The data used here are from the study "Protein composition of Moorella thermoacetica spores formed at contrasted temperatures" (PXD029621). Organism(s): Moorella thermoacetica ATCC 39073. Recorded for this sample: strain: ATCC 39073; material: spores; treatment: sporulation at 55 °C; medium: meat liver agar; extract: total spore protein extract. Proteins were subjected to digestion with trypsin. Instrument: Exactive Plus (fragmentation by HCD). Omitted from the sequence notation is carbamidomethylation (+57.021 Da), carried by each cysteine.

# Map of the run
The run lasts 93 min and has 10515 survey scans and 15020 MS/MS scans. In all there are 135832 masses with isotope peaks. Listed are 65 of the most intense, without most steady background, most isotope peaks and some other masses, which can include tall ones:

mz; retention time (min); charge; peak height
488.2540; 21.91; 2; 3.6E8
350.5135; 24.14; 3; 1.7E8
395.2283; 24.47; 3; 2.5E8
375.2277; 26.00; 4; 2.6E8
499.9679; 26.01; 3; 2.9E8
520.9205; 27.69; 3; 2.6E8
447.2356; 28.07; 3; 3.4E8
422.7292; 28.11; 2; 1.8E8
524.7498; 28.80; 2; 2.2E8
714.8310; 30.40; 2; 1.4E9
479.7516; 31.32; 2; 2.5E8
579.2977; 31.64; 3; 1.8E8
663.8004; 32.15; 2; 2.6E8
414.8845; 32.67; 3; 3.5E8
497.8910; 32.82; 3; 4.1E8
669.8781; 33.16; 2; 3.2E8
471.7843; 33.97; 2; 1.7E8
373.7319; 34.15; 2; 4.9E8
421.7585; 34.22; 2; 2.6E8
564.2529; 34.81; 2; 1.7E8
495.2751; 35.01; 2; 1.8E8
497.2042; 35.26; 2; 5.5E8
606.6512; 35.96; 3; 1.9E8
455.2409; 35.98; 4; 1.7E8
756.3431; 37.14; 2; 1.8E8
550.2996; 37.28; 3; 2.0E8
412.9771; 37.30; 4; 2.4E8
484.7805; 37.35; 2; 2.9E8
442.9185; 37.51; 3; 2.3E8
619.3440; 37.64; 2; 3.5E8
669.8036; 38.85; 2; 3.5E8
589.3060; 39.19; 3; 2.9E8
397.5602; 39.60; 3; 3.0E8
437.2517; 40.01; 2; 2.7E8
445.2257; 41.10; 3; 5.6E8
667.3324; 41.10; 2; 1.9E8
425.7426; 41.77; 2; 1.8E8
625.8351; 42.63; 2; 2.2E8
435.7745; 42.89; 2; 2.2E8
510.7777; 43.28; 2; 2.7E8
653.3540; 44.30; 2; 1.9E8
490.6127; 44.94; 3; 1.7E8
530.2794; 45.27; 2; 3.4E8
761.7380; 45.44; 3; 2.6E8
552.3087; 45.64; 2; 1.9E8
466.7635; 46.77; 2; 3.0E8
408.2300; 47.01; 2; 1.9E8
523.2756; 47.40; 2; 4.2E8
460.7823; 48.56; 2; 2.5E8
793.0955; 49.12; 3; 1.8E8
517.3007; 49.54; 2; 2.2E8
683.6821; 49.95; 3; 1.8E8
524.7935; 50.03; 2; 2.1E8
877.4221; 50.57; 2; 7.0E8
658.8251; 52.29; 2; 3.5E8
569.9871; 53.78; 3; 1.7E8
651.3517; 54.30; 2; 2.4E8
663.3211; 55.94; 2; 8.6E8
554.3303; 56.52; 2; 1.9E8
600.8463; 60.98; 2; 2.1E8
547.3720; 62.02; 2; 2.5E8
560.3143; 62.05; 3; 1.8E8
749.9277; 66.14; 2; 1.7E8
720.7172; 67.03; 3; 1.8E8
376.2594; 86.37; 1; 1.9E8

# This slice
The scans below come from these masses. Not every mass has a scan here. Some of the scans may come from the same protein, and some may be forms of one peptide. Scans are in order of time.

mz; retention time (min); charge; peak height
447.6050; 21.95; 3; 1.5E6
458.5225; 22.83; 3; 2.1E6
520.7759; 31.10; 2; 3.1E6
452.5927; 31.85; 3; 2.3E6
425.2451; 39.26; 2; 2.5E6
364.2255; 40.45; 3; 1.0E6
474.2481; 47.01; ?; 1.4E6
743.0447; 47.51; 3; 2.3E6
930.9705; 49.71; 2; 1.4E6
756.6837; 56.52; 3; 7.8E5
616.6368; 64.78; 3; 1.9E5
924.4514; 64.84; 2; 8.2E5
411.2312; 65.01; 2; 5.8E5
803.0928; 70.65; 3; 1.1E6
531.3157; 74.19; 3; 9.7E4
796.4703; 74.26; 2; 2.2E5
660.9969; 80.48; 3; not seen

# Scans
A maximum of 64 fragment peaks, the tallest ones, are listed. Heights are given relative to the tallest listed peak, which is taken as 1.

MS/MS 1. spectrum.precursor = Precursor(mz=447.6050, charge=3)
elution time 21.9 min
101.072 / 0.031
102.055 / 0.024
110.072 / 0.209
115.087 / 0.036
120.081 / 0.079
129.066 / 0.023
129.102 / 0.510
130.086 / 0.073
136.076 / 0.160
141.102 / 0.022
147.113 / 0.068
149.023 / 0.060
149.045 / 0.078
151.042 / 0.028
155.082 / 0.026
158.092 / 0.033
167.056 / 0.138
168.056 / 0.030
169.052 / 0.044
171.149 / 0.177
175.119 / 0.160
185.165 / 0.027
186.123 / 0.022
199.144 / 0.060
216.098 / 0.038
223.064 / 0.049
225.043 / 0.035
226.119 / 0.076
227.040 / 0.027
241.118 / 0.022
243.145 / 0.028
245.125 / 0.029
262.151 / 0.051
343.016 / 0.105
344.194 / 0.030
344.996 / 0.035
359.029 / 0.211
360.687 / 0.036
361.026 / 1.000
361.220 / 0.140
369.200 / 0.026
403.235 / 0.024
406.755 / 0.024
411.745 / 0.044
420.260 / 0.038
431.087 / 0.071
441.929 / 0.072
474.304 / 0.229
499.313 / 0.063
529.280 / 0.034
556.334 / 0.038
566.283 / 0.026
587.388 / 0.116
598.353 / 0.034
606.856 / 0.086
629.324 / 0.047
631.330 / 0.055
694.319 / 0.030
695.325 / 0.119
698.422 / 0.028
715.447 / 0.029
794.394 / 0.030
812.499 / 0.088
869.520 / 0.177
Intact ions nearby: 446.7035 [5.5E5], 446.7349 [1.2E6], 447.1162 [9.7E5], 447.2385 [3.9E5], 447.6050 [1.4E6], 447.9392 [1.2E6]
Candidates:
1. KTNKGPQILVSR - 99%
Protein: Transcription termination/antitermination protein NusA (nusA, A0A1D7X9W7, Neomoorella thermoacetica)
Assigned peaks:
101.072 / 0.031 imm(Q)
102.055 / 0.024 ?
110.072 / 0.209 ?
115.087 / 0.036 ?
120.081 / 0.079 ?
129.066 / 0.023 ?
129.102 / 0.510 ?
130.086 / 0.073 ?
136.076 / 0.160 ?
141.102 / 0.022 ?
147.113 / 0.068 ?
149.023 / 0.060 ?
149.045 / 0.078 ?
151.042 / 0.028 ?
155.082 / 0.026 ?
158.092 / 0.033 y1-NH3
167.056 / 0.138 ?
168.056 / 0.030 ?
169.052 / 0.044 ?
171.149 / 0.177 ?
175.119 / 0.160 y1
185.165 / 0.027 ?
186.123 / 0.022 ?
199.144 / 0.060 ?
216.098 / 0.038 ?
223.064 / 0.049 ?
225.043 / 0.035 ?
226.119 / 0.076 ?
227.040 / 0.027 ?
241.118 / 0.022 ?
243.145 / 0.028 ?
245.125 / 0.029 y2-NH3
262.151 / 0.051 y2
343.016 / 0.105 ?
344.194 / 0.030 b3
344.996 / 0.035 ?
359.029 / 0.211 ?
360.687 / 0.036 ?
361.026 / 1.000 ?
361.220 / 0.140 y3
369.200 / 0.026 b7-NH3²⁺
403.235 / 0.024 ?
406.755 / 0.024 y7²⁺
411.745 / 0.044 ?
420.260 / 0.038 ?
431.087 / 0.071 ?
441.929 / 0.072 precursor-NH3³⁺
474.304 / 0.229 y4
499.313 / 0.063 y9²⁺
529.280 / 0.034 ?
556.334 / 0.038 y10²⁺
566.283 / 0.026 ?
587.388 / 0.116 y5
598.353 / 0.034 ?
606.856 / 0.086 y11²⁺
629.324 / 0.047 ?
631.330 / 0.055 ?
694.319 / 0.030 ?
695.325 / 0.119 ?
698.422 / 0.028 y6-NH3
715.447 / 0.029 y6
794.394 / 0.030 ?
812.499 / 0.088 y7
869.520 / 0.177 y8

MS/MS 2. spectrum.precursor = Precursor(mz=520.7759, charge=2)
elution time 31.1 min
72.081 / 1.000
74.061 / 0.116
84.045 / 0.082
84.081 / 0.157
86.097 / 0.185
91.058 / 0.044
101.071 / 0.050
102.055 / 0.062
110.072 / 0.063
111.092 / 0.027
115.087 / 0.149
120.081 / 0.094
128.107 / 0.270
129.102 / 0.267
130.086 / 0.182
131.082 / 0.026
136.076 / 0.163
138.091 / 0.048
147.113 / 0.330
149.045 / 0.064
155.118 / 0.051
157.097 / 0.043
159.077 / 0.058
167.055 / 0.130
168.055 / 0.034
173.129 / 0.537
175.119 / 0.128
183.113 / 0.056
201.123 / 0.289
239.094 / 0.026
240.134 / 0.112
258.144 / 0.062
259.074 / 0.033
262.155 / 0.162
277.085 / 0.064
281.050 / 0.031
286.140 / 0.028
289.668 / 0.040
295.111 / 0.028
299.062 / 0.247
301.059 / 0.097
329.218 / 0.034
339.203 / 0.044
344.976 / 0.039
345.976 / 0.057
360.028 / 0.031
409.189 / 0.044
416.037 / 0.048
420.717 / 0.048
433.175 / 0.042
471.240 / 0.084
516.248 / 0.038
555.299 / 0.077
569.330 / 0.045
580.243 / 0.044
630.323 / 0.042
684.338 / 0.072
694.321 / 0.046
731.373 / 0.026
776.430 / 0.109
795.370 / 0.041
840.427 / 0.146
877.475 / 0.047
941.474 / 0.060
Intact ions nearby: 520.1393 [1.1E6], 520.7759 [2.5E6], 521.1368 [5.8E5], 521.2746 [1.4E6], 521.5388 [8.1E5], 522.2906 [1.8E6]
Candidates: unassigned

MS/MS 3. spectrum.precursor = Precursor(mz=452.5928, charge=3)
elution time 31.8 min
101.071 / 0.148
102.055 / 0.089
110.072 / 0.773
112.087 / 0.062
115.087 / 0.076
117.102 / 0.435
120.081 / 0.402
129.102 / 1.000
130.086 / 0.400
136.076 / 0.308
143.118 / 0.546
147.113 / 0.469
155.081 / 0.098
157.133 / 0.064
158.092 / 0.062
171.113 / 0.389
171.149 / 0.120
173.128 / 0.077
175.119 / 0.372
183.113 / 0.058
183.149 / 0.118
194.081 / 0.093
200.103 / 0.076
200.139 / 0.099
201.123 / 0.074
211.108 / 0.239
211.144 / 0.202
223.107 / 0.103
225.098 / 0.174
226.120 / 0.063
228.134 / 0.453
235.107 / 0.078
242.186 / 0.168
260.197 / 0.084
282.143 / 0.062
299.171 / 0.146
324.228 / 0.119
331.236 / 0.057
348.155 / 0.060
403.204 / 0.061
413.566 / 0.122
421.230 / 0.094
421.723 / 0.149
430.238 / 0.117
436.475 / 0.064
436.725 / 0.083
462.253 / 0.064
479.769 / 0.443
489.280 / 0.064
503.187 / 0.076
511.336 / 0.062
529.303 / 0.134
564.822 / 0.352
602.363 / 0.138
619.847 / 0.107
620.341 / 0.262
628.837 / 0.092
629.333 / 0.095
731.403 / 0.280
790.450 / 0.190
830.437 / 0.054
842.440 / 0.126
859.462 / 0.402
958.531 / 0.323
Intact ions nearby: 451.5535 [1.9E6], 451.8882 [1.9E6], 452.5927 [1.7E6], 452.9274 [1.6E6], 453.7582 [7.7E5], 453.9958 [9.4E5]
Candidates:
1. VQAVVQELRGEK - 99%
Protein: Transcription termination/antitermination protein NusA (nusA, A0A1D7X9W7, Neomoorella thermoacetica)
Assigned peaks:
101.071 / 0.148 imm(Q)
102.055 / 0.089 imm(E)
110.072 / 0.773 ?
112.087 / 0.062 imm(R-NH3)
115.087 / 0.076 ?
117.102 / 0.435 ?
120.081 / 0.402 ?
129.102 / 1.000 y1-H2O
130.086 / 0.400 y1-NH3
136.076 / 0.308 ?
143.118 / 0.546 ?
147.113 / 0.469 y1
155.081 / 0.098 ?
157.133 / 0.064 ?
158.092 / 0.062 ?
171.113 / 0.389 ?
171.149 / 0.120 ?
173.128 / 0.077 ?
175.119 / 0.372 ?
183.113 / 0.058 ?
183.149 / 0.118 ?
194.081 / 0.093 ?
200.103 / 0.076 ?
200.139 / 0.099 a2
201.123 / 0.074 ?
211.108 / 0.239 b2-NH3
211.144 / 0.202 ?
223.107 / 0.103 ?
225.098 / 0.174 ?
226.120 / 0.063 ?
228.134 / 0.453 b2
235.107 / 0.078 ?
242.186 / 0.168 ?
260.197 / 0.084 ?
282.143 / 0.062 b3-NH3
299.171 / 0.146 b3
324.228 / 0.119 ?
331.236 / 0.057 ?
348.155 / 0.060 ?
403.204 / 0.061 ?
413.566 / 0.122 ?
421.230 / 0.094 y7-H2O²⁺
421.723 / 0.149 y7-NH3²⁺
430.238 / 0.117 y7²⁺
436.475 / 0.064 ?
436.725 / 0.083 ?
462.253 / 0.064 ?
479.769 / 0.443 y8²⁺
489.280 / 0.064 y4
503.187 / 0.076 ?
511.336 / 0.062 ?
529.303 / 0.134 y9²⁺
564.822 / 0.352 y10²⁺
602.363 / 0.138 y5
619.847 / 0.107 y11-H2O²⁺
620.341 / 0.262 y11-NH3²⁺
628.837 / 0.092 ?
629.333 / 0.095 ?
731.403 / 0.280 y6
790.450 / 0.190 ?
830.437 / 0.054 ?
842.440 / 0.126 y7-NH3
859.462 / 0.402 y7
958.531 / 0.323 y8

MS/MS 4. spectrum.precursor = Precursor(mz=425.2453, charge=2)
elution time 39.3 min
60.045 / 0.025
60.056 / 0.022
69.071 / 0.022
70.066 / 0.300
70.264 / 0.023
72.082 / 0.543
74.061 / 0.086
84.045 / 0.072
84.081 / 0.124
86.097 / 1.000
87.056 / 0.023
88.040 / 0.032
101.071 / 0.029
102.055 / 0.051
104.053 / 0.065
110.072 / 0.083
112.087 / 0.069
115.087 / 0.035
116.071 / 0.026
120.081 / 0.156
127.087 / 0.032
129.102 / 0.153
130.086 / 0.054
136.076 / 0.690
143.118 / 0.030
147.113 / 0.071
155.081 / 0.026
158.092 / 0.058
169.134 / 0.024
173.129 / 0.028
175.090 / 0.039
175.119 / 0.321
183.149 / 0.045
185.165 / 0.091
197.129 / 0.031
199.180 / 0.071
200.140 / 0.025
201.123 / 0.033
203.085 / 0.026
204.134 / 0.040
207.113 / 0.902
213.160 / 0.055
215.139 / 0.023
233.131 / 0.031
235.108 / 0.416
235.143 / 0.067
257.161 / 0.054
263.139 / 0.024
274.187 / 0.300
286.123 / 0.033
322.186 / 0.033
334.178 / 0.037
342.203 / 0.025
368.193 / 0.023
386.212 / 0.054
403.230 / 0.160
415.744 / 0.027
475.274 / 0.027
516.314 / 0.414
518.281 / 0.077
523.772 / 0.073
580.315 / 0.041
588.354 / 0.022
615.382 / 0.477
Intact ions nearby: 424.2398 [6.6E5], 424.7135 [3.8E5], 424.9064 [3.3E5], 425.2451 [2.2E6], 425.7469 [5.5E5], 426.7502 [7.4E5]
Candidates:
1. AYVLEVR - 99%
Protein: Transcription termination/antitermination protein NusA (nusA, A0A1D7X9W7, Neomoorella thermoacetica)
Assigned peaks:
60.045 / 0.025 ?
60.056 / 0.022 ?
69.071 / 0.022 ?
70.066 / 0.300 ?
70.264 / 0.023 ?
72.082 / 0.543 imm(V)
74.061 / 0.086 ?
84.045 / 0.072 imm(E-H2O)
84.081 / 0.124 ?
86.097 / 1.000 imm(L/I)
87.056 / 0.023 ?
88.040 / 0.032 ?
101.071 / 0.029 ?
102.055 / 0.051 imm(E)
104.053 / 0.065 ?
110.072 / 0.083 ?
112.087 / 0.069 imm(R-NH3)
115.087 / 0.035 ?
116.071 / 0.026 ?
120.081 / 0.156 ?
127.087 / 0.032 ?
129.102 / 0.153 ?
130.086 / 0.054 ?
136.076 / 0.690 imm(Y)
143.118 / 0.030 ?
147.113 / 0.071 ?
155.081 / 0.026 ?
158.092 / 0.058 y1-NH3
169.134 / 0.024 ?
173.129 / 0.028 ?
175.090 / 0.039 ?
175.119 / 0.321 y1
183.149 / 0.045 ?
185.165 / 0.091 internal-VL-CO
197.129 / 0.031 ?
199.180 / 0.071 ?
200.140 / 0.025 ?
201.123 / 0.033 ?
203.085 / 0.026 ?
204.134 / 0.040 ?
207.113 / 0.902 a2
213.160 / 0.055 internal-VL
215.139 / 0.023 ?
233.131 / 0.031 ?
235.108 / 0.416 b2
235.143 / 0.067 internal-YV-CO
257.161 / 0.054 y2-NH3
263.139 / 0.024 internal-YV
274.187 / 0.300 y2
286.123 / 0.033 ?
322.186 / 0.033 ?
334.178 / 0.037 b3
342.203 / 0.025 internal-VLE
368.193 / 0.023 ?
386.212 / 0.054 ?
403.230 / 0.160 y3
415.744 / 0.027 ?
475.274 / 0.027 ?
516.314 / 0.414 y4
518.281 / 0.077 ?
523.772 / 0.073 ?
580.315 / 0.041 ?
588.354 / 0.022 ?
615.382 / 0.477 y5

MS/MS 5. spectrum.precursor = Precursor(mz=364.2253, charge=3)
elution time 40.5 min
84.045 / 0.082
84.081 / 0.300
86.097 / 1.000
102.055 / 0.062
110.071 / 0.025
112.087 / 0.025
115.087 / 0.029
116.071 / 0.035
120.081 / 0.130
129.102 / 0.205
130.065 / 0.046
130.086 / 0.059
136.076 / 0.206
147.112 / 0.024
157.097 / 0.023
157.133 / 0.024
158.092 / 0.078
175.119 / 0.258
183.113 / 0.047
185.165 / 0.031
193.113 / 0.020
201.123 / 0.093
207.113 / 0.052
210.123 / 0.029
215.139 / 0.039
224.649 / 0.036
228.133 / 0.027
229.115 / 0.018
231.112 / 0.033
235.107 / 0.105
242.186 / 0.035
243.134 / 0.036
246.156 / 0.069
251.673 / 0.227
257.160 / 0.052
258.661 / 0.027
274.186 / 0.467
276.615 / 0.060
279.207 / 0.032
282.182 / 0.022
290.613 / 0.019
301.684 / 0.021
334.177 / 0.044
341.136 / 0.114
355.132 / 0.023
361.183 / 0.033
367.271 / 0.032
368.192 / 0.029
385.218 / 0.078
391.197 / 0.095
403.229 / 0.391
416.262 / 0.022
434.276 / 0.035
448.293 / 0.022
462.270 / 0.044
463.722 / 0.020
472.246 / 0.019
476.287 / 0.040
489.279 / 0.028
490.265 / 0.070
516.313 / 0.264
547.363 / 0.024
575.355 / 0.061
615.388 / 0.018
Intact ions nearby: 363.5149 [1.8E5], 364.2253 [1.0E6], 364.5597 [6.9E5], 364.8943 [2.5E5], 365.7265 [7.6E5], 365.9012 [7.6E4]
Relative to scan 4, this peptide measures about 241.18 Da heavier. Shared peaks include scan 4's y1, y2, y3, y4 and y5. Shifted by that mass: scan 4's b2 to 476.287 (b4 here), b3 to 575.355 (b5 here).
Candidates:
1. LKAYVLEVR - 98%
Protein: Transcription termination/antitermination protein NusA (nusA, A0A1D7X9W7, Neomoorella thermoacetica)
Assigned peaks:
84.045 / 0.082 imm(E-H2O)
84.081 / 0.300 imm(K-NH3)
86.097 / 1.000 imm(L/I)
102.055 / 0.062 imm(E)
110.071 / 0.025 ?
112.087 / 0.025 imm(R-NH3)
115.087 / 0.029 ?
116.071 / 0.035 ?
120.081 / 0.130 ?
129.102 / 0.205 ?
130.065 / 0.046 ?
130.086 / 0.059 ?
136.076 / 0.206 imm(Y)
147.112 / 0.024 ?
157.097 / 0.023 ?
157.133 / 0.024 ?
158.092 / 0.078 y1-NH3
175.119 / 0.258 y1
183.113 / 0.047 ?
185.165 / 0.031 ?
193.113 / 0.020 y3-H2O²⁺
201.123 / 0.093 ?
207.113 / 0.052 internal-AY-CO
210.123 / 0.029 ?
215.139 / 0.039 internal-LE-CO
224.649 / 0.036 ?
228.133 / 0.027 ?
229.115 / 0.018 ?
231.112 / 0.033 ?
235.107 / 0.105 internal-AY
242.186 / 0.035 b2
243.134 / 0.036 internal-LE
246.156 / 0.069 ?
251.673 / 0.227 ?
257.160 / 0.052 y2-NH3
258.661 / 0.027 y4²⁺
274.186 / 0.467 y2
276.615 / 0.060 ?
279.207 / 0.032 ?
282.182 / 0.022 ?
290.613 / 0.019 ?
301.684 / 0.021 ?
334.177 / 0.044 internal-AYV
341.136 / 0.114 ?
355.132 / 0.023 ?
361.183 / 0.033 ?
367.271 / 0.032 ?
368.192 / 0.029 ?
385.218 / 0.078 y3-H2O
391.197 / 0.095 ?
403.229 / 0.391 y3
416.262 / 0.022 ?
434.276 / 0.035 ?
448.293 / 0.022 a4
462.270 / 0.044 internal-KAYV
463.722 / 0.020 ?
472.246 / 0.019 ?
476.287 / 0.040 b4
489.279 / 0.028 ?
490.265 / 0.070 ?
516.313 / 0.264 y4
547.363 / 0.024 a5
575.355 / 0.061 b5
615.388 / 0.018 y5

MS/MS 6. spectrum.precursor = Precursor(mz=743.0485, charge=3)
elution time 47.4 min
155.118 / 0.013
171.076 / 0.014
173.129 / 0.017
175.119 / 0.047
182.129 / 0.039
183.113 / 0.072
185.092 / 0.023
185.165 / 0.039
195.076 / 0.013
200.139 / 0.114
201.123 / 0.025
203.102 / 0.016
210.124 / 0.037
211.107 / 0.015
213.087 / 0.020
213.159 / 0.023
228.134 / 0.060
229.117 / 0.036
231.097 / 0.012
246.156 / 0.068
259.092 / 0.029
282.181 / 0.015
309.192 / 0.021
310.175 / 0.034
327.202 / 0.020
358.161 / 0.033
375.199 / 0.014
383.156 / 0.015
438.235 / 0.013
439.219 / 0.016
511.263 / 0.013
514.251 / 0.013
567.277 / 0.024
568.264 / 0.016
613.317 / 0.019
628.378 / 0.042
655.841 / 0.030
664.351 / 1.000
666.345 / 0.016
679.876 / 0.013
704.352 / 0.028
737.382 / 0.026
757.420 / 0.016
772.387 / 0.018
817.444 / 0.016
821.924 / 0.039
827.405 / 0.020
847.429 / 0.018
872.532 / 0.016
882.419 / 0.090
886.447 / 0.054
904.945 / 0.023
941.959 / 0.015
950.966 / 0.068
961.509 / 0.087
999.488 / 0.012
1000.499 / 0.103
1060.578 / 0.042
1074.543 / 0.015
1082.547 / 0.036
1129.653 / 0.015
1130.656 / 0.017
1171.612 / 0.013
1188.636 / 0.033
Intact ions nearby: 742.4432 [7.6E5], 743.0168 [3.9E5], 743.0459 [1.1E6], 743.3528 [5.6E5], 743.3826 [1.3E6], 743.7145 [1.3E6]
Candidates:
1. QVVEEVTDPRQEISLEEAR - 99%
Protein: Transcription termination/antitermination protein NusA (nusA, A0A1D7X9W7, Neomoorella thermoacetica)
Assigned peaks:
155.118 / 0.013 ?
171.076 / 0.014 ?
173.129 / 0.017 internal-VT-CO
175.119 / 0.047 y1
182.129 / 0.039 ?
183.113 / 0.072 internal-VT-H2O
185.092 / 0.023 internal-DP-CO
185.165 / 0.039 ?
195.076 / 0.013 ?
200.139 / 0.114 a2
201.123 / 0.025 internal-VT
203.102 / 0.016 ?
210.124 / 0.037 b2-H2O
211.107 / 0.015 b2-NH3
213.087 / 0.020 internal-DP
213.159 / 0.023 ?
228.134 / 0.060 b2
229.117 / 0.036 internal-VE
231.097 / 0.012 internal-EE-CO
246.156 / 0.068 y2
259.092 / 0.029 internal-EE
282.181 / 0.015 ?
309.192 / 0.021 b3-H2O
310.175 / 0.034 b3-NH3
327.202 / 0.020 b3
358.161 / 0.033 internal-VEE
375.199 / 0.014 y3
383.156 / 0.015 ?
438.235 / 0.013 b4-H2O
439.219 / 0.016 b4-NH3
511.263 / 0.013 internal-PRQE
514.251 / 0.013 ?
567.277 / 0.024 b5-H2O
568.264 / 0.016 b5-NH3
613.317 / 0.019 ?
628.378 / 0.042 ?
655.841 / 0.030 y11-NH3²⁺
664.351 / 1.000 y11²⁺
666.345 / 0.016 b6-H2O
679.876 / 0.013 ?
704.352 / 0.028 y6
737.382 / 0.026 ?
757.420 / 0.016 ?
772.387 / 0.018 y13²⁺
817.444 / 0.016 y7
821.924 / 0.039 y14²⁺
827.405 / 0.020 ?
847.429 / 0.018 ?
872.532 / 0.016 ?
882.419 / 0.090 b8-H2O
886.447 / 0.054 y15²⁺
904.945 / 0.023 ?
941.959 / 0.015 y16-H2O²⁺
950.966 / 0.068 y16²⁺
961.509 / 0.087 ?
999.488 / 0.012 ?
1000.499 / 0.103 y17²⁺
1060.578 / 0.042 ?
1074.543 / 0.015 y9
1082.547 / 0.036 ?
1129.653 / 0.015 ?
1130.656 / 0.017 ?
1171.612 / 0.013 ?
1188.636 / 0.033 ?

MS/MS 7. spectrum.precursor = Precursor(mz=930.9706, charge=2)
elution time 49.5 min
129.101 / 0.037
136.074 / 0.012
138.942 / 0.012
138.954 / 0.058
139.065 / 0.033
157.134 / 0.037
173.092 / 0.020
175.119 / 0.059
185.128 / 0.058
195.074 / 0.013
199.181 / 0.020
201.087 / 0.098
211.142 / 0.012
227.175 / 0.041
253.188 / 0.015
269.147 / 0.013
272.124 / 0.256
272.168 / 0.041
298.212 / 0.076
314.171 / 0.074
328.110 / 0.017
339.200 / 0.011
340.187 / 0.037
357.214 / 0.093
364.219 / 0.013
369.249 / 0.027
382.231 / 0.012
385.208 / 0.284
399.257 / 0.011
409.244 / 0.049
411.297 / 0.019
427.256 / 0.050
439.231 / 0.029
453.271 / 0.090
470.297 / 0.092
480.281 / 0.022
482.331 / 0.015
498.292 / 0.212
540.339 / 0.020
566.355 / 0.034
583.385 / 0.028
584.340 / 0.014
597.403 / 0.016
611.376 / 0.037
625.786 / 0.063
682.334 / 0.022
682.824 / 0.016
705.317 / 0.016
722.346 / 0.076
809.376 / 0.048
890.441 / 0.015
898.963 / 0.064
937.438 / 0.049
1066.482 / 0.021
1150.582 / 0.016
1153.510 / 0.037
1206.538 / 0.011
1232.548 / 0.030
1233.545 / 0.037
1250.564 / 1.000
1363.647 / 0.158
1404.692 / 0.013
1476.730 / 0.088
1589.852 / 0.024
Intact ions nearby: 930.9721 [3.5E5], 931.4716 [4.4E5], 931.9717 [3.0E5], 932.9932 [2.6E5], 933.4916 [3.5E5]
Candidates:
1. AEAILLPSEQSPGETYR - 99%
Protein: Transcription termination/antitermination protein NusA (nusA, A0A1D7X9W7, Neomoorella thermoacetica)
Assigned peaks:
129.101 / 0.037 ?
136.074 / 0.012 imm(Y)
138.942 / 0.012 ?
138.954 / 0.058 ?
139.065 / 0.033 ?
157.134 / 0.037 internal-AI-CO
173.092 / 0.020 a2
175.119 / 0.059 y1
185.128 / 0.058 internal-AI
195.074 / 0.013 ?
199.181 / 0.020 internal-IL-CO
201.087 / 0.098 b2
211.142 / 0.012 internal-LP
227.175 / 0.041 internal-IL
253.188 / 0.015 ?
269.147 / 0.013 ?
272.124 / 0.256 b3
272.168 / 0.041 ?
298.212 / 0.076 internal-AIL
314.171 / 0.074 internal-EAI
328.110 / 0.017 ?
339.200 / 0.011 ?
340.187 / 0.037 ?
357.214 / 0.093 a4
364.219 / 0.013 ?
369.249 / 0.027 ?
382.231 / 0.012 ?
385.208 / 0.284 b4
399.257 / 0.011 ?
409.244 / 0.049 ?
411.297 / 0.019 internal-AILL
427.256 / 0.050 internal-EAIL
439.231 / 0.029 y3
453.271 / 0.090 ?
470.297 / 0.092 a5
480.281 / 0.022 b5-H2O
482.331 / 0.015 ?
498.292 / 0.212 b5
540.339 / 0.020 ?
566.355 / 0.034 ?
583.385 / 0.028 a6
584.340 / 0.014 ?
597.403 / 0.016 ?
611.376 / 0.037 b6
625.786 / 0.063 y11²⁺
682.334 / 0.022 y12²⁺
682.824 / 0.016 ?
705.317 / 0.016 y6-NH3
722.346 / 0.076 y6
809.376 / 0.048 y7
890.441 / 0.015 ?
898.963 / 0.064 ?
937.438 / 0.049 y8
1066.482 / 0.021 y9
1150.582 / 0.016 ?
1153.510 / 0.037 y10
1206.538 / 0.011 ?
1232.548 / 0.030 y11-H2O
1233.545 / 0.037 y11-NH3
1250.564 / 1.000 y11
1363.647 / 0.158 y12
1404.692 / 0.013 b14-H2O
1476.730 / 0.088 y13
1589.852 / 0.024 ?

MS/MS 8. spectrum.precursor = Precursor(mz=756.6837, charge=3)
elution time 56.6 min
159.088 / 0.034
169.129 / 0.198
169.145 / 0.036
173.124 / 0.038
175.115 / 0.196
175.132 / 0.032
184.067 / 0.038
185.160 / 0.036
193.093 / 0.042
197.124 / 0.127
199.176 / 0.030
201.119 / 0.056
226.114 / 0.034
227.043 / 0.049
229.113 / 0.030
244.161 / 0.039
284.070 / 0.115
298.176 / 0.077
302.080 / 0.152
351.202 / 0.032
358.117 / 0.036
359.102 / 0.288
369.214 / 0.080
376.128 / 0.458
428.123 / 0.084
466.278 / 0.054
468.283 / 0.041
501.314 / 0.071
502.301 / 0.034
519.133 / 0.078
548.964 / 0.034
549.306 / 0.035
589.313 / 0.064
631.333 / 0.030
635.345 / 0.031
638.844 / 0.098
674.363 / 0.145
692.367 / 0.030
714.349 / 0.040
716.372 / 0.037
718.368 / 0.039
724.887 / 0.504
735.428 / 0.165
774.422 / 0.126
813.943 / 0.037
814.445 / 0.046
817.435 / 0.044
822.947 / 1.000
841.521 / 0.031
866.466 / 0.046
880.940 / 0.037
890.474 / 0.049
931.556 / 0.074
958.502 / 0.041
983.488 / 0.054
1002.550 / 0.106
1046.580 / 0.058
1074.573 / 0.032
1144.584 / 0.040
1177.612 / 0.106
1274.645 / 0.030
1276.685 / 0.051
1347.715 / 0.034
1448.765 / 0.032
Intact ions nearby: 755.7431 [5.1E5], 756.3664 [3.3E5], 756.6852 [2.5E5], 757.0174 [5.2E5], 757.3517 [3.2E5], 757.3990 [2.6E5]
Candidates: unknown

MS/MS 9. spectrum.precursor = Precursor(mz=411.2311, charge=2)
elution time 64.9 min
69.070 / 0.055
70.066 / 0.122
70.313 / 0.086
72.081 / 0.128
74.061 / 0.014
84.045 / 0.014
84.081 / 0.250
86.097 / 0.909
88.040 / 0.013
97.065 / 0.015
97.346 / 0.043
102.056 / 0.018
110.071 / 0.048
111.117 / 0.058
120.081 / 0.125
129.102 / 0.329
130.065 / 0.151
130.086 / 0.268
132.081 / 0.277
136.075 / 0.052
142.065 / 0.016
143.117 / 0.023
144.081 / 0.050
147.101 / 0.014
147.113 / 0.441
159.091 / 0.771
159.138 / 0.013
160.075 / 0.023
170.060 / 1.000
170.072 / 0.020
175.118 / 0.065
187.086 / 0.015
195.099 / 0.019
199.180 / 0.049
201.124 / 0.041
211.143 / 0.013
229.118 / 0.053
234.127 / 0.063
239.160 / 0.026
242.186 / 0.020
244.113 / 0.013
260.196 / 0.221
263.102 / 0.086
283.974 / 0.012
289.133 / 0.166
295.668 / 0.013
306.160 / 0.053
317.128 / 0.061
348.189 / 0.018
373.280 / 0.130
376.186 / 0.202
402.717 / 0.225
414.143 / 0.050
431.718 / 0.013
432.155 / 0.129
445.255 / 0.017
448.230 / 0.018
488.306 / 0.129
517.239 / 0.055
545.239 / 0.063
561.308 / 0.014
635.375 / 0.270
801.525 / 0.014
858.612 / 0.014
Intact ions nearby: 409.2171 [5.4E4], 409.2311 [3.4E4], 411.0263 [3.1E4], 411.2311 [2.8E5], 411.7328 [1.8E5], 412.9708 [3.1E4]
Candidates:
1. KLFGDNK - 85%
Protein: DUF4020 domain-containing protein (Moth_0643, Q2RKR8)
Assigned peaks:
69.070 / 0.055 ?
70.066 / 0.122 ?
70.313 / 0.086 ?
72.081 / 0.128 ?
74.061 / 0.014 ?
84.045 / 0.014 ?
84.081 / 0.250 imm(K-NH3)
86.097 / 0.909 imm(L/I)
88.040 / 0.013 imm(D)
97.065 / 0.015 ?
97.346 / 0.043 ?
102.056 / 0.018 ?
110.071 / 0.048 ?
111.117 / 0.058 ?
120.081 / 0.125 imm(F)
129.102 / 0.329 y1-H2O
130.065 / 0.151 ?
130.086 / 0.268 y1-NH3
132.081 / 0.277 ?
136.075 / 0.052 ?
142.065 / 0.016 ?
143.117 / 0.023 ?
144.081 / 0.050 ?
147.101 / 0.014 ?
147.113 / 0.441 y1
159.091 / 0.771 ?
159.138 / 0.013 ?
160.075 / 0.023 ?
170.060 / 1.000 ?
170.072 / 0.020 ?
175.118 / 0.065 ?
187.086 / 0.015 ?
195.099 / 0.019 ?
199.180 / 0.049 ?
201.124 / 0.041 ?
211.143 / 0.013 ?
229.118 / 0.053 ?
234.127 / 0.063 ?
239.160 / 0.026 ?
242.186 / 0.020 b2
244.113 / 0.013 ?
260.196 / 0.221 ?
263.102 / 0.086 ?
283.974 / 0.012 ?
289.133 / 0.166 ?
295.668 / 0.013 ?
306.160 / 0.053 ?
317.128 / 0.061 ?
348.189 / 0.018 ?
373.280 / 0.130 ?
376.186 / 0.202 y3
402.717 / 0.225 precursor-NH3²⁺
414.143 / 0.050 ?
431.718 / 0.013 ?
432.155 / 0.129 ?
445.255 / 0.017 ?
448.230 / 0.018 ?
488.306 / 0.129 ?
517.239 / 0.055 ?
545.239 / 0.063 ?
561.308 / 0.014 b5
635.375 / 0.270 ?
801.525 / 0.014 ?
858.612 / 0.014 ?

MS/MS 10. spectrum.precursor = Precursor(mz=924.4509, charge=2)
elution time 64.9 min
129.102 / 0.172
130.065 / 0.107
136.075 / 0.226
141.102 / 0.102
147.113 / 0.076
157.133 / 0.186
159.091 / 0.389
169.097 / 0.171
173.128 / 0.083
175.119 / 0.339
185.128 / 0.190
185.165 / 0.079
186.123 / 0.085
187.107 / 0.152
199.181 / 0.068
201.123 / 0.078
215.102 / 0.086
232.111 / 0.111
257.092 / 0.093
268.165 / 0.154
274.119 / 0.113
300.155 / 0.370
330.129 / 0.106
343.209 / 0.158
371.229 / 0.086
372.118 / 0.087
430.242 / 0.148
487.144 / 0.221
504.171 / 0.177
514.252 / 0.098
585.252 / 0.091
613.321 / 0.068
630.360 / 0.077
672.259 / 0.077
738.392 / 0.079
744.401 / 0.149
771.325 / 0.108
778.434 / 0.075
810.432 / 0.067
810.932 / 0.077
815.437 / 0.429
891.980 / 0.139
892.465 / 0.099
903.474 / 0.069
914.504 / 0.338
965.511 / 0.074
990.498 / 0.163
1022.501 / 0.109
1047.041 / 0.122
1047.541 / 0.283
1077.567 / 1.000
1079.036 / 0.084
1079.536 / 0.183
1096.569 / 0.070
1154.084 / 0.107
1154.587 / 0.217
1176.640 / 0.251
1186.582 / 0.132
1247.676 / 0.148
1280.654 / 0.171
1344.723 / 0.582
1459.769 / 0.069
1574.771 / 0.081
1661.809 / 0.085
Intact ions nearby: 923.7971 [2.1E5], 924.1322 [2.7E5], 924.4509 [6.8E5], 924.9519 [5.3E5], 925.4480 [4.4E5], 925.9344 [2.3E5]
Candidates:
1. WSDDPAVYVANSLSPAR - 99%
Protein: Transcription termination/antitermination protein NusA (nusA, A0A1D7X9W7, Neomoorella thermoacetica)
Assigned peaks:
129.102 / 0.172 ?
130.065 / 0.107 ?
136.075 / 0.226 imm(Y)
141.102 / 0.102 internal-PA-CO
147.113 / 0.076 ?
157.133 / 0.186 ?
159.091 / 0.389 imm(W)
169.097 / 0.171 internal-PA
173.128 / 0.083 internal-SL-CO
175.119 / 0.339 y1
185.128 / 0.190 ?
185.165 / 0.079 ?
186.123 / 0.085 ?
187.107 / 0.152 ?
199.181 / 0.068 ?
201.123 / 0.078 internal-SL
215.102 / 0.086 ?
232.111 / 0.111 ?
257.092 / 0.093 ?
268.165 / 0.154 internal-PAV
274.119 / 0.113 b2
300.155 / 0.370 ?
330.129 / 0.106 ?
343.209 / 0.158 y3
371.229 / 0.086 ?
372.118 / 0.087 ?
430.242 / 0.148 y4
487.144 / 0.221 ?
504.171 / 0.177 b4
514.252 / 0.098 ?
585.252 / 0.091 ?
613.321 / 0.068 y6-NH3
630.360 / 0.077 y6
672.259 / 0.077 b6
738.392 / 0.079 ?
744.401 / 0.149 y7
771.325 / 0.108 b7
778.434 / 0.075 ?
810.432 / 0.067 ?
810.932 / 0.077 ?
815.437 / 0.429 y8
891.980 / 0.139 ?
892.465 / 0.099 ?
903.474 / 0.069 ?
914.504 / 0.338 y9
965.511 / 0.074 ?
990.498 / 0.163 ?
1022.501 / 0.109 ?
1047.041 / 0.122 ?
1047.541 / 0.283 ?
1077.567 / 1.000 y10
1079.036 / 0.084 ?
1079.536 / 0.183 ?
1096.569 / 0.070 ?
1154.084 / 0.107 ?
1154.587 / 0.217 ?
1176.640 / 0.251 y11
1186.582 / 0.132 ?
1247.676 / 0.148 y12
1280.654 / 0.171 ?
1344.723 / 0.582 y13
1459.769 / 0.069 y14
1574.771 / 0.081 y15
1661.809 / 0.085 y16

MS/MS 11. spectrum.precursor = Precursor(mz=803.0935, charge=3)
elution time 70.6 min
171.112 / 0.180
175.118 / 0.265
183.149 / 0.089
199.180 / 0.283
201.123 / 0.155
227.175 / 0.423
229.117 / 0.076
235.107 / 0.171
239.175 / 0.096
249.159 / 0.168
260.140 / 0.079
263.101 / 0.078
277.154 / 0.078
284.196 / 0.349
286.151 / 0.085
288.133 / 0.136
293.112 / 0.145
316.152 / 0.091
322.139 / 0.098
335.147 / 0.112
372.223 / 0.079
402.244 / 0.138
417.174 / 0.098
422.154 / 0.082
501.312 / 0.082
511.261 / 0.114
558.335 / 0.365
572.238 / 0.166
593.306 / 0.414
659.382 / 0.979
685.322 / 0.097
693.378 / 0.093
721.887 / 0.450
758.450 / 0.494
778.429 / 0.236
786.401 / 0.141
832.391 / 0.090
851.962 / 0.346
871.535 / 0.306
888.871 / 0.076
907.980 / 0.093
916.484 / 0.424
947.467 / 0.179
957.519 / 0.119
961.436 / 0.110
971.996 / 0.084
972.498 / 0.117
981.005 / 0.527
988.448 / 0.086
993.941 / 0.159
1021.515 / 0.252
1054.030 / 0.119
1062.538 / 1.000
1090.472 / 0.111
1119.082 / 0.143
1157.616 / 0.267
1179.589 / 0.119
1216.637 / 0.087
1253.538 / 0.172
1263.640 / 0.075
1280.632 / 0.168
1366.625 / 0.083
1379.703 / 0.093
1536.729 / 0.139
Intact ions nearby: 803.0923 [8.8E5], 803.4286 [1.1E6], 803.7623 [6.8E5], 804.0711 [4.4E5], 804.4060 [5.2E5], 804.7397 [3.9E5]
Candidates:
1. GLIYEEFIGRENDLVTGVVQR - 99%
Protein: Transcription termination/antitermination protein NusA (nusA, A0A1D7X9W7, Neomoorella thermoacetica)
Assigned peaks:
171.112 / 0.180 b2
175.118 / 0.265 y1
183.149 / 0.089 ?
199.180 / 0.283 internal-LI-CO
201.123 / 0.155 internal-VT
227.175 / 0.423 internal-LI
229.117 / 0.076 internal-DL
235.107 / 0.171 ?
239.175 / 0.096 ?
249.159 / 0.168 internal-IY-CO
260.140 / 0.079 ?
263.101 / 0.078 ?
277.154 / 0.078 internal-IY
284.196 / 0.349 b3
286.151 / 0.085 y2-NH3
288.133 / 0.136 ?
293.112 / 0.145 internal-YE
316.152 / 0.091 ?
322.139 / 0.098 ?
335.147 / 0.112 ?
372.223 / 0.079 ?
402.244 / 0.138 y3
417.174 / 0.098 ?
422.154 / 0.082 internal-YEE
501.312 / 0.082 y4
511.261 / 0.114 ?
558.335 / 0.365 y5
572.238 / 0.166 ?
593.306 / 0.414 ?
659.382 / 0.979 y6
685.322 / 0.097 ?
693.378 / 0.093 y12²⁺
721.887 / 0.450 y13²⁺
758.450 / 0.494 y7
778.429 / 0.236 y14²⁺
786.401 / 0.141 ?
832.391 / 0.090 ?
851.962 / 0.346 y15²⁺
871.535 / 0.306 y8
888.871 / 0.076 ?
907.980 / 0.093 ?
916.484 / 0.424 y16²⁺
947.467 / 0.179 ?
957.519 / 0.119 ?
961.436 / 0.110 ?
971.996 / 0.084 y17-H2O²⁺
972.498 / 0.117 y17-NH3²⁺
981.005 / 0.527 y17²⁺
988.448 / 0.086 ?
993.941 / 0.159 ?
1021.515 / 0.252 ?
1054.030 / 0.119 y18-NH3²⁺
1062.538 / 1.000 y18²⁺
1090.472 / 0.111 ?
1119.082 / 0.143 y19²⁺
1157.616 / 0.267 ?
1179.589 / 0.119 ?
1216.637 / 0.087 ?
1253.538 / 0.172 ?
1263.640 / 0.075 ?
1280.632 / 0.168 ?
1366.625 / 0.083 ?
1379.703 / 0.093 ?
1536.729 / 0.139 b13

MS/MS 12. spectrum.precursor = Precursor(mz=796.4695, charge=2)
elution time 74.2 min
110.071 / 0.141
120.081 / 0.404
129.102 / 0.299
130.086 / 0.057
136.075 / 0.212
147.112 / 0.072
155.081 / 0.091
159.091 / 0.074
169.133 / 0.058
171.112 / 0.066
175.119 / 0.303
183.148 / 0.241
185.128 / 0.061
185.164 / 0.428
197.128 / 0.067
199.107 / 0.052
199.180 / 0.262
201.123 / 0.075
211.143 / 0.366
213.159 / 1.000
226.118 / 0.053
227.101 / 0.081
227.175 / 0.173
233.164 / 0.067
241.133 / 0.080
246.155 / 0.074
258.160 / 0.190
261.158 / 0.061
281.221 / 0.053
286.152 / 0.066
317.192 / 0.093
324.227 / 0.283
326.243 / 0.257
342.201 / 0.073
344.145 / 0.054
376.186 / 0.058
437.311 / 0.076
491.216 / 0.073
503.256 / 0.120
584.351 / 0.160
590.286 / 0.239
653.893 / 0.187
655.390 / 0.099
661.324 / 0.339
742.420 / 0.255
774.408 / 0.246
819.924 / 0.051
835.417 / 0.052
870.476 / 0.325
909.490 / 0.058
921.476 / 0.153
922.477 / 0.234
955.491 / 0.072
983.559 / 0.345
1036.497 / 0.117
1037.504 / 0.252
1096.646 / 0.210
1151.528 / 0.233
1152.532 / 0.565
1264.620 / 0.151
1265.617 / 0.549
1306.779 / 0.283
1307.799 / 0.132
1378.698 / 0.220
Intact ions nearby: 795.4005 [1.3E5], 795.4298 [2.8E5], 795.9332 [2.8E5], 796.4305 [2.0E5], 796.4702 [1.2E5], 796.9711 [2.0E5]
Candidates:
1. WVPLLLQSAPQLAR - 99%
Protein: DUF4020 domain-containing protein (Moth_0643, Q2RKR8)
Assigned peaks:
110.071 / 0.141 ?
120.081 / 0.404 ?
129.102 / 0.299 ?
130.086 / 0.057 ?
136.075 / 0.212 ?
147.112 / 0.072 ?
155.081 / 0.091 ?
159.091 / 0.074 imm(W)
169.133 / 0.058 ?
171.112 / 0.066 ?
175.119 / 0.303 y1
183.148 / 0.241 ?
185.128 / 0.061 ?
185.164 / 0.428 ?
197.128 / 0.067 ?
199.107 / 0.052 ?
199.180 / 0.262 ?
201.123 / 0.075 ?
211.143 / 0.366 ?
213.159 / 1.000 ?
226.118 / 0.053 ?
227.101 / 0.081 ?
227.175 / 0.173 ?
233.164 / 0.067 ?
241.133 / 0.080 ?
246.155 / 0.074 y2
258.160 / 0.190 a2
261.158 / 0.061 ?
281.221 / 0.053 ?
286.152 / 0.066 b2
317.192 / 0.093 ?
324.227 / 0.283 internal-PLL
326.243 / 0.257 ?
342.201 / 0.073 ?
344.145 / 0.054 ?
376.186 / 0.058 ?
437.311 / 0.076 internal-PLLL
491.216 / 0.073 ?
503.256 / 0.120 ?
584.351 / 0.160 y5
590.286 / 0.239 ?
653.893 / 0.187 y12²⁺
655.390 / 0.099 y6
661.324 / 0.339 ?
742.420 / 0.255 y7
774.408 / 0.246 ?
819.924 / 0.051 ?
835.417 / 0.052 ?
870.476 / 0.325 y8
909.490 / 0.058 ?
921.476 / 0.153 ?
922.477 / 0.234 ?
955.491 / 0.072 ?
983.559 / 0.345 y9
1036.497 / 0.117 ?
1037.504 / 0.252 ?
1096.646 / 0.210 y10
1151.528 / 0.233 ?
1152.532 / 0.565 ?
1264.620 / 0.151 ?
1265.617 / 0.549 ?
1306.779 / 0.283 y12
1307.799 / 0.132 ?
1378.698 / 0.220 ?
Likely also present: VLIIDDFLASGEAAR [z=2] - b2 = 213.159, y3 = 317.192, b3 = 326.243, y5 = 503.256, y6 = 590.286, y7 = 661.324, y8 = 774.408, y9 = 921.476, y10 = 1036.497, y11 = 1151.528, y12 = 1264.620

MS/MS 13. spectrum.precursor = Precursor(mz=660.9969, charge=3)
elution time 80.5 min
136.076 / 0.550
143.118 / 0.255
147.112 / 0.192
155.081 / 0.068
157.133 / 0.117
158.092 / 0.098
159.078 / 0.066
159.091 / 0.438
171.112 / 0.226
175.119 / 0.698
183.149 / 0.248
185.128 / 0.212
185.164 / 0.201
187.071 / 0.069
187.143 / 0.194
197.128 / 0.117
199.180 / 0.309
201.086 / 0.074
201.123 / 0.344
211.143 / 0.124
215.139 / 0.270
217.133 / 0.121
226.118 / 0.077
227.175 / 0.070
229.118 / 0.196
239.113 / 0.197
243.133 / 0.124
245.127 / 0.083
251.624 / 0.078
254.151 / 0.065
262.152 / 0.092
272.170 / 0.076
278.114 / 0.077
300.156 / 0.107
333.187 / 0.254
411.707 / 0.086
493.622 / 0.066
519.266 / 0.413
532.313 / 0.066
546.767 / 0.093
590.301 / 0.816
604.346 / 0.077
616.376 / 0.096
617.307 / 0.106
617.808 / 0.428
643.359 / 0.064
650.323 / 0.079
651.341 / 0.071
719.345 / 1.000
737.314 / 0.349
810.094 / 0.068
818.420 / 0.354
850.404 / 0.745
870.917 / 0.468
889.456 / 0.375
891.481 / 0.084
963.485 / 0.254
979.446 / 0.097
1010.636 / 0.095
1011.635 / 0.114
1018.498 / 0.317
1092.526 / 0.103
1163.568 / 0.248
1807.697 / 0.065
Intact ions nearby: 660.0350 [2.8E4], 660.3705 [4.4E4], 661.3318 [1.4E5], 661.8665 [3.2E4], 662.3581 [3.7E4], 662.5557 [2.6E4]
Candidates:
1. GDIDHQALIEAVEAWASR - 98%
Protein: DUF4020 domain-containing protein (Moth_0643, Q2RKR8)
Assigned peaks:
136.076 / 0.550 ?
143.118 / 0.255 internal-AV-CO
147.112 / 0.192 ?
155.081 / 0.068 ?
157.133 / 0.117 internal-AL-CO
158.092 / 0.098 y1-NH3
159.078 / 0.066 internal-AS
159.091 / 0.438 imm(W)
171.112 / 0.226 internal-AV
175.119 / 0.698 y1
183.149 / 0.248 ?
185.128 / 0.212 internal-AL
185.164 / 0.201 ?
187.071 / 0.069 ?
187.143 / 0.194 ?
197.128 / 0.117 ?
199.180 / 0.309 internal-LI-CO
201.086 / 0.074 internal-EA
201.123 / 0.344 internal-DI-CO
211.143 / 0.124 ?
215.139 / 0.270 internal-IE-CO
217.133 / 0.121 ?
226.118 / 0.077 ?
227.175 / 0.070 internal-LI
229.118 / 0.196 internal-DI
239.113 / 0.197 ?
243.133 / 0.124 internal-IE
245.127 / 0.083 y2-NH3
251.624 / 0.078 y4-NH3²⁺
254.151 / 0.065 ?
262.152 / 0.092 y2
272.170 / 0.076 ?
278.114 / 0.077 ?
300.156 / 0.107 internal-EAV
333.187 / 0.254 y3
411.707 / 0.086 ?
493.622 / 0.066 ?
519.266 / 0.413 y4
532.313 / 0.066 ?
546.767 / 0.093 b10²⁺
590.301 / 0.816 y5
604.346 / 0.077 ?
616.376 / 0.096 ?
617.307 / 0.106 ?
617.808 / 0.428 ?
643.359 / 0.064 ?
650.323 / 0.079 ?
651.341 / 0.071 ?
719.345 / 1.000 y6
737.314 / 0.349 b7
810.094 / 0.068 ?
818.420 / 0.354 y7
850.404 / 0.745 b8
870.917 / 0.468 ?
889.456 / 0.375 y8
891.481 / 0.084 ?
963.485 / 0.254 b9
979.446 / 0.097 ?
1010.636 / 0.095 ?
1011.635 / 0.114 ?
1018.498 / 0.317 y9
1092.526 / 0.103 b10
1163.568 / 0.248 b11
1807.697 / 0.065 ?

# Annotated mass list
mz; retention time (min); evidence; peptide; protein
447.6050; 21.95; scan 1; KTNKGPQILVSR; nusA
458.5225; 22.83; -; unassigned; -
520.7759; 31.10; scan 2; unassigned; -
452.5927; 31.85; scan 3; VQAVVQELRGEK; nusA
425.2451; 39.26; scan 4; AYVLEVR; nusA
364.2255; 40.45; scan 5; LKAYVLEVR; nusA
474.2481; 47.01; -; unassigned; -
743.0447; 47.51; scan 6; QVVEEVTDPRQEISLEEAR; nusA
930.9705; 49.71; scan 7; AEAILLPSEQSPGETYR; nusA
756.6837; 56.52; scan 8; unassigned; -
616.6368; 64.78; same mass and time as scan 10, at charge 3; WSDDPAVYVANSLSPAR; nusA
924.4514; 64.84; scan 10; WSDDPAVYVANSLSPAR; nusA
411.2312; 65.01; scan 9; KLFGDNK; DUF4020 domain-containing protein (Q2RKR8)
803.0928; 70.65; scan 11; GLIYEEFIGRENDLVTGVVQR; nusA
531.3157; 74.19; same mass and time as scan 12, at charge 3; WVPLLLQSAPQLAR; DUF4020 domain-containing protein (Q2RKR8)
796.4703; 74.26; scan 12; WVPLLLQSAPQLAR; DUF4020 domain-containing protein (Q2RKR8)
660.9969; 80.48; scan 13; GDIDHQALIEAVEAWASR; DUF4020 domain-containing protein (Q2RKR8)

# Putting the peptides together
- Scans 1, 3, 4, 5, 6, 7, 10 and 11: 8 peptides of Transcription termination/antitermination protein NusA (nusA, A0A1D7X9W7, Neomoorella thermoacetica). These scans cover residues 63-81, 124-144, 157-173, 178-198, 258-269 and 275-291 of its 362 residues.
- Scans 9, 12 and 13: 3 peptides of DUF4020 domain-containing protein (Moth_0643, Q2RKR8). These scans cover residues 127-133, 251-268 and 401-414 of its 1183 residues.